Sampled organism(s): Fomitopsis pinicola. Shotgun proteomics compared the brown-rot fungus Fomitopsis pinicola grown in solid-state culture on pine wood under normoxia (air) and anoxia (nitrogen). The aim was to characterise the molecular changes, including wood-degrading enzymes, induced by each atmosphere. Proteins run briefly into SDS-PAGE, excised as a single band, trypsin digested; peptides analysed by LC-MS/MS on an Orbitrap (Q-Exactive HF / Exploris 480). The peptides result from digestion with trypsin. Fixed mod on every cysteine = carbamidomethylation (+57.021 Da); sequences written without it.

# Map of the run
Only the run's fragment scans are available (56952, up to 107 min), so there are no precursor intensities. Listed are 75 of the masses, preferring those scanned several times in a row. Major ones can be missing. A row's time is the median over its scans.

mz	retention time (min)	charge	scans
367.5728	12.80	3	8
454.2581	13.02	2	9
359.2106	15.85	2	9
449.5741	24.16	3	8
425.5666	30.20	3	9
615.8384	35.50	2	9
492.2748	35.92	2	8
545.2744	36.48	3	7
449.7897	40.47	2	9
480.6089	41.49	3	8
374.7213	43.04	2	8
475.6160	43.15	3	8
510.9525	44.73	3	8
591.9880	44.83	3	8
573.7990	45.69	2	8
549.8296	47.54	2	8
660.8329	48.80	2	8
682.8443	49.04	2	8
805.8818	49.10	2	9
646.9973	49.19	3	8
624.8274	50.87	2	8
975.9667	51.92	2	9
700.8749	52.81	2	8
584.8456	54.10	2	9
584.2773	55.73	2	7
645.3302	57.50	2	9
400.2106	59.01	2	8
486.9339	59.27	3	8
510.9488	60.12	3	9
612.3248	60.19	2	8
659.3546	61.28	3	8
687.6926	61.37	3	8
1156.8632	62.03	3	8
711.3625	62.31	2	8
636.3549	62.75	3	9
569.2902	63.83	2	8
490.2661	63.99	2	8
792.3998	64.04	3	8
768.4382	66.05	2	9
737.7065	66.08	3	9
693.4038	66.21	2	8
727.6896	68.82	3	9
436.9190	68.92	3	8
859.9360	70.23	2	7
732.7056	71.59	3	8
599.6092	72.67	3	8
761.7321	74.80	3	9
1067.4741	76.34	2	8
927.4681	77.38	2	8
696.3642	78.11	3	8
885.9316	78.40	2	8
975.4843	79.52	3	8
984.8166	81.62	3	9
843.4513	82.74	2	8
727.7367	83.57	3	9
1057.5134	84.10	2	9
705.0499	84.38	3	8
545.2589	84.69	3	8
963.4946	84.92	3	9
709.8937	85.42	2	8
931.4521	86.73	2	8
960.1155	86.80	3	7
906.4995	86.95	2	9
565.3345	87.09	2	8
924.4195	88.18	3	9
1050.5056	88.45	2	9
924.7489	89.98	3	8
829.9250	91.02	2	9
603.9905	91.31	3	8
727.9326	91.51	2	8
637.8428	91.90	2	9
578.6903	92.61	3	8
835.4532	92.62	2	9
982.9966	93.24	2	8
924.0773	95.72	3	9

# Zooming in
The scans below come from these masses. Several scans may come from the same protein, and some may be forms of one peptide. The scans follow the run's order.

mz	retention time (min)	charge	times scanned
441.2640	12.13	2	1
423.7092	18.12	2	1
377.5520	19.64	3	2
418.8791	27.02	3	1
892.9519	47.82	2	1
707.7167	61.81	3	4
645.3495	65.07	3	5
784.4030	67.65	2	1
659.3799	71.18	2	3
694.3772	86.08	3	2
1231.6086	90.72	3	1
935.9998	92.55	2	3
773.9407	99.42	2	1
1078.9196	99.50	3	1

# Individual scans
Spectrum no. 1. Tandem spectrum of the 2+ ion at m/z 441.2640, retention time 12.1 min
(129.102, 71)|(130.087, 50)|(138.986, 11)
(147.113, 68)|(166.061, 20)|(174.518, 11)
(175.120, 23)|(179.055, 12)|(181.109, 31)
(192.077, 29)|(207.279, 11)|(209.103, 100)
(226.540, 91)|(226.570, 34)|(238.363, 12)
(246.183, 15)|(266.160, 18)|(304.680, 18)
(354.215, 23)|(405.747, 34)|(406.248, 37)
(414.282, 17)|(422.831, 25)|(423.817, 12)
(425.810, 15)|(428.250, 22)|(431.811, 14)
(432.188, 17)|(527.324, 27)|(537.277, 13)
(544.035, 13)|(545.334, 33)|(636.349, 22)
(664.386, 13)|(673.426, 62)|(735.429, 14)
Assignment: AHKEAVVK
Chance of being right: 99%
Protein: Uncharacterized protein (FOMPIDRAFT_1047406, S8EDH0, Fomitopsis schrenkii)
Fragment ions: 209.103 [b2], 129.102 [y1-H2O], 147.113 [y1], 673.426 [y6], 130.087 [y1-NH3], 405.747 [y7++], 545.334 [y5], 181.109 [a2], 527.324 [y5-H2O], 428.250 [internal KEAV], 636.349 [b6], 266.160 [internal HK], 246.183 [y2], 735.429 [b7], 537.277 [b5]

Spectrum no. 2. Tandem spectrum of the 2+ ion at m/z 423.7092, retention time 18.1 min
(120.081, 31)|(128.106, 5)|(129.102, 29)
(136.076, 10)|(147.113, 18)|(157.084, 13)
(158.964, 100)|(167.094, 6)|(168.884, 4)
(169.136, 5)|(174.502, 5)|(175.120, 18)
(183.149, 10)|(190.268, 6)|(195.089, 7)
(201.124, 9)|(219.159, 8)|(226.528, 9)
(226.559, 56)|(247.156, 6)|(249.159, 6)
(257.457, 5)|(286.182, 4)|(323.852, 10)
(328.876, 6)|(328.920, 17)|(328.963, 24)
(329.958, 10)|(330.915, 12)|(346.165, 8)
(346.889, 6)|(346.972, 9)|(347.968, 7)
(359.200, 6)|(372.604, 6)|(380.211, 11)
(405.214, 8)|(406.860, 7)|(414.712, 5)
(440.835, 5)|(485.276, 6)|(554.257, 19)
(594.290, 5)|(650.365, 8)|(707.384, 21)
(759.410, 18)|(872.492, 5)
Assignment: unidentified

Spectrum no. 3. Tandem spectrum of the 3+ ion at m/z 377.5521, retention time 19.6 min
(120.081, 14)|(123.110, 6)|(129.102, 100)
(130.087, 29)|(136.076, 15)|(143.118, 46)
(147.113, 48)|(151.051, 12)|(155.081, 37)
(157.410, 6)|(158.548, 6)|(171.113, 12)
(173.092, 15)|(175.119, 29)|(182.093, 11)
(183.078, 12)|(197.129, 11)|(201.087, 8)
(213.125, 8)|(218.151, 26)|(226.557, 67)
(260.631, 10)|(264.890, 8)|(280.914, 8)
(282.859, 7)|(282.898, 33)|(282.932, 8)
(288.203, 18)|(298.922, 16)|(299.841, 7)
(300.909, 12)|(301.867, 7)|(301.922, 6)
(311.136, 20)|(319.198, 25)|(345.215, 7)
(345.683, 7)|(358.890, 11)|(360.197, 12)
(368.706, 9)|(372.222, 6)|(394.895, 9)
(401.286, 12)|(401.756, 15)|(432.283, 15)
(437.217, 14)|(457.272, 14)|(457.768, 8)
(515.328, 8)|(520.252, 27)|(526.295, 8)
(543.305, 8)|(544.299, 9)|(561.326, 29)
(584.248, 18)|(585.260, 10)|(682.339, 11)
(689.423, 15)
Assignment: QAEIKELTAK
Chance of being right: 99%
Protein: Uncharacterized protein (FOMPIDRAFT_1047406, S8EDH0, Fomitopsis schrenkii)
Fragment ions: 129.102 [y1-H2O], 147.113 [y1], 561.326 [y5], 130.087 [y1-NH3], 218.151 [y2], 319.198 [y3], 311.136 [b3-H2O], 401.756 [y7++], 689.423 [y6], 432.283 [y4], 457.272 [y8-H2O++], 183.078 [b2-NH3], 682.339 [b6-NH3], 182.093 [b2-H2O], 544.299 [y5-NH3], 457.768 [y8-NH3++], 345.215 [y6++]

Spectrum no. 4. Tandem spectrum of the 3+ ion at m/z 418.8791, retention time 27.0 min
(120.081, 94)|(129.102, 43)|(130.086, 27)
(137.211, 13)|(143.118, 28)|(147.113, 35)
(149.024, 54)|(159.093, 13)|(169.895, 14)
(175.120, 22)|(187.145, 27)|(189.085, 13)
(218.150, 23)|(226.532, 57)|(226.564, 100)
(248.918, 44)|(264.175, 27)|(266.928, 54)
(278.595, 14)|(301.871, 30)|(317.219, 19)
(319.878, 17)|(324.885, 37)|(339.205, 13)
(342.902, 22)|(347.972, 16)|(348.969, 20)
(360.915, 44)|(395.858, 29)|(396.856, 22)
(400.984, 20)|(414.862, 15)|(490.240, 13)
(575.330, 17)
Assignment: none found

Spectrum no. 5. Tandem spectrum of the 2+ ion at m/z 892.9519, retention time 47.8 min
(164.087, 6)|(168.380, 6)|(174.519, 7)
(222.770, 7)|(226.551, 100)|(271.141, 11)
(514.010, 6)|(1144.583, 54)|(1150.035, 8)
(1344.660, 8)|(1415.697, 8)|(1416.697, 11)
Assignment: AAQVAAEPGEQIATICR
Chance of being right: 90%
Protein: Peroxisomal biogenesis factor 11 (FOMPIDRAFT_1027978, S8FSM3, Fomitopsis schrenkii)
Fragment ions: 1144.583 [y10], 1416.697 [y13 isotope], 271.141 [b3], 1344.660 [y12], 1415.697 [y13]

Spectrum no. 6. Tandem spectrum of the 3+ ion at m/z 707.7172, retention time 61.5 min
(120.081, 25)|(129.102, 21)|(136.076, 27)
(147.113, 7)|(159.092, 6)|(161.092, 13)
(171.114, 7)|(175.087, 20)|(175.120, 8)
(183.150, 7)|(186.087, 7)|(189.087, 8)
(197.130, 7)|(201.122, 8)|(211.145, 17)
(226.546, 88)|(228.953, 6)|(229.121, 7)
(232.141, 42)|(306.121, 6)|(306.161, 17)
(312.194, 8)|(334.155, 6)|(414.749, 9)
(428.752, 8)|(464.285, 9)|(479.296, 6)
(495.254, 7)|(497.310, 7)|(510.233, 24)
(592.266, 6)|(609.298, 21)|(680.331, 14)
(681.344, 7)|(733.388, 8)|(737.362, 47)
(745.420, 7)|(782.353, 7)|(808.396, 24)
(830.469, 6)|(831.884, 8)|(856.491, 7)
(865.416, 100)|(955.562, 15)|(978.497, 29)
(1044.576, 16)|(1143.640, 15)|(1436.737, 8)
Assignment: TSPLTGKPVYVIGAGAVYDGR
Chance of being right: 99%
Protein: Uncharacterized protein (FOMPIDRAFT_1047406, S8EDH0, Fomitopsis schrenkii)
Fragment ions: 865.416 [y9], 737.362 [y7], 232.141 [y2], 978.497 [y10], 136.076 [imm(Y)], 808.396 [y8], 510.233 [y4], 609.298 [y5], 211.145 [internal PL], 1044.576 [b10], 1143.640 [b11], 680.331 [y6], 161.092 [a2], 312.194 [internal PLT], 175.120 [y1], 189.087 [b2], 1436.737 [y14], 183.150 [internal PL-CO], 171.114 [internal IG], 186.087 [internal GAG], 197.130 [internal PV], 497.310 [internal PLTGK], 592.266 [y5-NH3]

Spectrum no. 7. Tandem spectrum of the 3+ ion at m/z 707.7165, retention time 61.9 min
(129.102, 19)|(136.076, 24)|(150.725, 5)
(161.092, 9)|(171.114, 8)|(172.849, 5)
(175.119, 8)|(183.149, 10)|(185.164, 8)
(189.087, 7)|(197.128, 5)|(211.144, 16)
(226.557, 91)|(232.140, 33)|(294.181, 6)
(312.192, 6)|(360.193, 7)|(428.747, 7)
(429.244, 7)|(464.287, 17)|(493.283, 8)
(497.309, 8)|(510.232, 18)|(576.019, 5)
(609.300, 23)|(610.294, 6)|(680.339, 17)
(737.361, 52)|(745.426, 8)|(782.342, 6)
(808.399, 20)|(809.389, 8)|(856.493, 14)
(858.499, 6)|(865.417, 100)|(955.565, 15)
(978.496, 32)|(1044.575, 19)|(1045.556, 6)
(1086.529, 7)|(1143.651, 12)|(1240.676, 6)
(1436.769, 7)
The same precursor as scan 6 and at about the same time. Shared peaks include scan 6's y2, y4, y5, y6, y7, y8, y9 and y10.
Assignment: TSPLTGKPVYVIGAGAVYDGR
Chance of being right: 99%
Protein: Uncharacterized protein (FOMPIDRAFT_1047406, S8EDH0, Fomitopsis schrenkii)
Fragment ions: 865.417 [y9], 737.361 [y7], 232.140 [y2], 978.496 [y10], 136.076 [imm(Y)], 609.300 [y5], 808.399 [y8], 1044.575 [b10], 510.232 [y4], 680.339 [y6], 211.144 [internal PL], 1143.651 [b11], 183.149 [internal PL-CO], 161.092 [a2], 171.114 [internal IG], 497.309 [internal PLTGK], 175.119 [y1], 360.193 [internal PVY], 189.087 [b2], 1436.769 [y14], 294.181 [internal PLT-H2O], 312.192 [internal PLT], 197.128 [internal PV]

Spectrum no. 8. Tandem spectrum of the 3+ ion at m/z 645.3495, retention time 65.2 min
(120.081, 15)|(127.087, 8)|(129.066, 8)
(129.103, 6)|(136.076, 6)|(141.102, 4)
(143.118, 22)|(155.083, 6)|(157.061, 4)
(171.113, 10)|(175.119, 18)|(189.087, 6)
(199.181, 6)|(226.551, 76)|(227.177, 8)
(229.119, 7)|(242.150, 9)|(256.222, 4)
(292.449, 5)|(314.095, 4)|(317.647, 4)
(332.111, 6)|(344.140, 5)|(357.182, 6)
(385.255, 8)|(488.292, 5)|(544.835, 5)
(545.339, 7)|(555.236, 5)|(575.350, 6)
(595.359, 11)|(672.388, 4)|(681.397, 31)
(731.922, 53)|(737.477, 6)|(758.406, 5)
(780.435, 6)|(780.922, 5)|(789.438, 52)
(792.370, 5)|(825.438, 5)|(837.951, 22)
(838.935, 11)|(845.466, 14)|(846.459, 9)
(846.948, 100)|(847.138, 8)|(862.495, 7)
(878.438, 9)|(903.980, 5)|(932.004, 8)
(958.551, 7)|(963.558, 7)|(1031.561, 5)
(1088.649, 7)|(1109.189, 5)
Assignment: AGIDDTATTLIYTGRPLR
Chance of being right: 99%
Protein: Uncharacterized protein (FOMPIDRAFT_1047406, S8EDH0, Fomitopsis schrenkii)
Fragment ions: 846.948 [y15++], 731.922 [y13++], 789.438 [y14++], 681.397 [y12++], 143.118 [internal GI-CO], 837.951 [y15-H2O++], 175.119 [y1], 845.466 [y7-NH3], 595.359 [y10++], 171.113 [internal GI], 242.150 [b3], 932.004 [y17++], 227.177 [internal LI], 129.066 [b2], 385.255 [y3], 229.119 [internal ID], 1088.649 [y9], 958.551 [y8-NH3], 545.339 [y9++ isotope], 862.495 [y7], 357.182 [b4], 199.181 [internal LI-CO], 332.111 [internal DDT], 136.076 [imm(Y)], 780.435 [y14-H2O++], 544.835 [y9++], 555.236 [b6-H2O], 488.292 [y8++], 780.922 [y14-NH3++], 672.388 [y12-H2O++]

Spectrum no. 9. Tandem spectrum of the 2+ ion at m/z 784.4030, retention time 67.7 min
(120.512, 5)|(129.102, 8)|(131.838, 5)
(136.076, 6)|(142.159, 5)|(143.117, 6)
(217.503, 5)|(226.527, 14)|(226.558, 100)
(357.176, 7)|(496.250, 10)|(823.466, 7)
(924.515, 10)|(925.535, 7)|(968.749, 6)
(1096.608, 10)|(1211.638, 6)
Assignment: AGIDDTATTLIYTGR
Chance of being right: 90%
Protein: Uncharacterized protein (FOMPIDRAFT_1047406, S8EDH0, Fomitopsis schrenkii)
Fragment ions: 496.250 [y4], 1096.608 [y10], 924.515 [y8], 357.176 [b4], 823.466 [y7], 136.076 [imm(Y)], 1211.638 [y11]

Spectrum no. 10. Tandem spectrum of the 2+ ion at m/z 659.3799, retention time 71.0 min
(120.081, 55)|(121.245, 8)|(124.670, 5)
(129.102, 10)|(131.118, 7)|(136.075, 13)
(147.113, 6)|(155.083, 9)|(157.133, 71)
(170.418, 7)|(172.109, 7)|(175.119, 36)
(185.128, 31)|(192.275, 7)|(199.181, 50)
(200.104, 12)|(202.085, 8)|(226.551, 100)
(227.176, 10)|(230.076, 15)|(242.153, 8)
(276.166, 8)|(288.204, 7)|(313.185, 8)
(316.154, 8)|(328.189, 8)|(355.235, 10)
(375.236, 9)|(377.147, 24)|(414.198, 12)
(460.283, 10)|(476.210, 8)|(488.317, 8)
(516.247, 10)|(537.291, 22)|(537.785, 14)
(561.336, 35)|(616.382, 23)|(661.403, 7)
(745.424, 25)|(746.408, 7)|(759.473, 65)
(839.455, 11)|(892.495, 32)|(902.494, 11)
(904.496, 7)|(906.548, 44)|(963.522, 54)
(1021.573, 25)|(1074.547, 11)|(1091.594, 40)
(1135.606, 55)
Assignment: none found

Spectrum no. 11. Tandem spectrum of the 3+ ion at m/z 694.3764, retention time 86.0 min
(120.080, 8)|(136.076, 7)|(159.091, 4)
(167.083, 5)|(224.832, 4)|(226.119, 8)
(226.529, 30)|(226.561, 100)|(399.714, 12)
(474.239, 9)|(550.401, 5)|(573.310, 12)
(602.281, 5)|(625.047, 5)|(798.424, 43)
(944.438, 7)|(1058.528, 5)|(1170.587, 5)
Assignment: DKNAPFGVDLLIPQVGGNAR
Chance of being right: 60%
Could also be: anything else (40%)
Protein: Uncharacterized protein (FOMPIDRAFT_1047406, S8EDH0, Fomitopsis schrenkii), if the peptide is right
Fragment ions: 798.424 [y8], 573.310 [y6], 399.714 [y8++], 474.239 [y5], 226.119 [b2-H2O], 120.080 [imm(F)], 944.438 [b9]

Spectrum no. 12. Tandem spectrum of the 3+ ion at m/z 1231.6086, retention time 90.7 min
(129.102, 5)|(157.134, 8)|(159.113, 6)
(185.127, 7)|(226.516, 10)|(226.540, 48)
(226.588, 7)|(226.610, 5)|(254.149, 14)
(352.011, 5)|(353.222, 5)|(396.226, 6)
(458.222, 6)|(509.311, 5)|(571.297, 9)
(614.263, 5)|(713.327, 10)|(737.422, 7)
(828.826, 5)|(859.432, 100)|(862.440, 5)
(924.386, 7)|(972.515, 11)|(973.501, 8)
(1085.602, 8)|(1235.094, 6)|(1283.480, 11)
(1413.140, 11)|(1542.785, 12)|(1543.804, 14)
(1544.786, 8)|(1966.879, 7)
Assignment: ALSVGVDLICAQGGEGGGHTGDVPCSLLIPACVDAVK
Chance of being right: 60%
Could also be: anything else (40%)
Protein: Uncharacterized protein (FOMPIDRAFT_1047406, S8EDH0, Fomitopsis schrenkii), if the peptide is right
Fragment ions: 859.432 [y8], 254.149 [b3-H2O], 1542.785 [y14], 1413.140 [y28++], 972.515 [y9], 157.134 [a2], 1085.602 [y10], 737.422 [b8-H2O], 185.127 [b2], 159.113 [y3++], 614.263 [internal PACVDA], 353.222 [b4-H2O], 129.102 [y1-H2O], 509.311 [b6-H2O]

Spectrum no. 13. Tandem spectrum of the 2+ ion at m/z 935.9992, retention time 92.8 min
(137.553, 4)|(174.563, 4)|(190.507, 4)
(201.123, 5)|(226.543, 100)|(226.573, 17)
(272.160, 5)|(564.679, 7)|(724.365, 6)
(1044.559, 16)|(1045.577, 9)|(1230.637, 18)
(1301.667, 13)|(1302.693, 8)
Assignment: SLAANLAWGAQAVWVGTR
Chance of being right: 90%
Protein: Uncharacterized protein (FOMPIDRAFT_1047406, S8EDH0, Fomitopsis schrenkii)
Fragment ions: 1230.637 [y11], 1044.559 [y10], 1301.667 [y12], 201.123 [b2], 272.160 [b3]

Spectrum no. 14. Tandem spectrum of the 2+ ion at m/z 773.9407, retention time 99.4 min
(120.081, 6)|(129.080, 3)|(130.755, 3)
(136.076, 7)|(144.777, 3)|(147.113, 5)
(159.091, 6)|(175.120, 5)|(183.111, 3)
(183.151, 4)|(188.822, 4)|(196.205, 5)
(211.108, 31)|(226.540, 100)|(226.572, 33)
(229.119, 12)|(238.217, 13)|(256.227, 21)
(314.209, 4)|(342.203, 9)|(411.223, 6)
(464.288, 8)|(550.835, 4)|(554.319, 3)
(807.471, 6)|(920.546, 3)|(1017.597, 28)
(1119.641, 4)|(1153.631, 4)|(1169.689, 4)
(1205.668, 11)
Assignment: (ac)-SVISTPITELFGIK
Chance of being right: 99%
Protein: Uncharacterized protein (FOMPIDRAFT_1047406, S8EDH0, Fomitopsis schrenkii)
Fragment ions: 211.108 [b2-H2O], 1017.597 [y9], 229.119 [b2], 342.203 [b3], 464.288 [y4], 120.081 [imm(F)], 411.223 [b4-H2O], 147.113 [y1], 314.209 [a3], 920.546 [y8], 554.319 [internal PITEL]

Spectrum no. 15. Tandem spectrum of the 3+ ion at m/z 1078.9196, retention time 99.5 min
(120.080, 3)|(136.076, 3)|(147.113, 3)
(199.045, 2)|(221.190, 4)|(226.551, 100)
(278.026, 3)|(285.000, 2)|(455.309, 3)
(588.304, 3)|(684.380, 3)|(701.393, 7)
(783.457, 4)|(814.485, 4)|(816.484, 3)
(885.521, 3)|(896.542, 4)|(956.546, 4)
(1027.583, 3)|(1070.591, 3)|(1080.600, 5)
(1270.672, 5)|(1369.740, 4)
Assignment: VAGLITEVLPAQTIVDNMVNEAAAIIQGNAAK
Chance of being right: 90%
Protein: Uncharacterized protein (FOMPIDRAFT_1047406, S8EDH0, Fomitopsis schrenkii)
Fragment ions: 701.393 [y7], 1270.672 [y13], 783.457 [b8], 814.485 [y8], 1369.740 [y14], 896.542 [b9], 956.546 [y10], 885.521 [y9], 588.304 [y6], 684.380 [b7], 1027.583 [y11], 147.113 [y1]

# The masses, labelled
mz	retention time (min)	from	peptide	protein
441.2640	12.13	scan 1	AHKEAVVK	Uncharacterized protein (S8EDH0)
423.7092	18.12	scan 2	no label	-
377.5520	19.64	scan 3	QAEIKELTAK	Uncharacterized protein (S8EDH0)
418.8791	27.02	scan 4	no label	-
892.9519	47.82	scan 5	AAQVAAEPGEQIATICR	Peroxisomal biogenesis factor 11 (S8FSM3)
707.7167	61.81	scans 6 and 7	TSPLTGKPVYVIGAGAVYDGR	Uncharacterized protein (S8EDH0)
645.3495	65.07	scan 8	AGIDDTATTLIYTGRPLR	Uncharacterized protein (S8EDH0)
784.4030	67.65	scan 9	AGIDDTATTLIYTGR	Uncharacterized protein (S8EDH0)
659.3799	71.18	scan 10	no label	-
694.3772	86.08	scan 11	DKNAPFGVDLLIPQVGGNAR (uncertain)	Uncharacterized protein (S8EDH0), if the peptide is right
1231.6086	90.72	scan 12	ALSVGVDLICAQGGEGGGHTGDVPCSLLIPACVDAVK (uncertain)	Uncharacterized protein (S8EDH0), if the peptide is right
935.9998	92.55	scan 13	SLAANLAWGAQAVWVGTR	Uncharacterized protein (S8EDH0)
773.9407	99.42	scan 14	(ac)-SVISTPITELFGIK	Uncharacterized protein (S8EDH0)
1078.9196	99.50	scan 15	VAGLITEVLPAQTIVDNMVNEAAAIIQGNAAK	Uncharacterized protein (S8EDH0)

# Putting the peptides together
- Scans 1, 3, 6, 7, 8, 9, 13, 14 and 15: 8 peptides of Uncharacterized protein (FOMPIDRAFT_1047406, S8EDH0, Fomitopsis schrenkii). These scans cover residues 2-15, 186-224, 236-261, 276-285 and 312-343 of its 350 residues. Scans 11 and 12 may belong here too.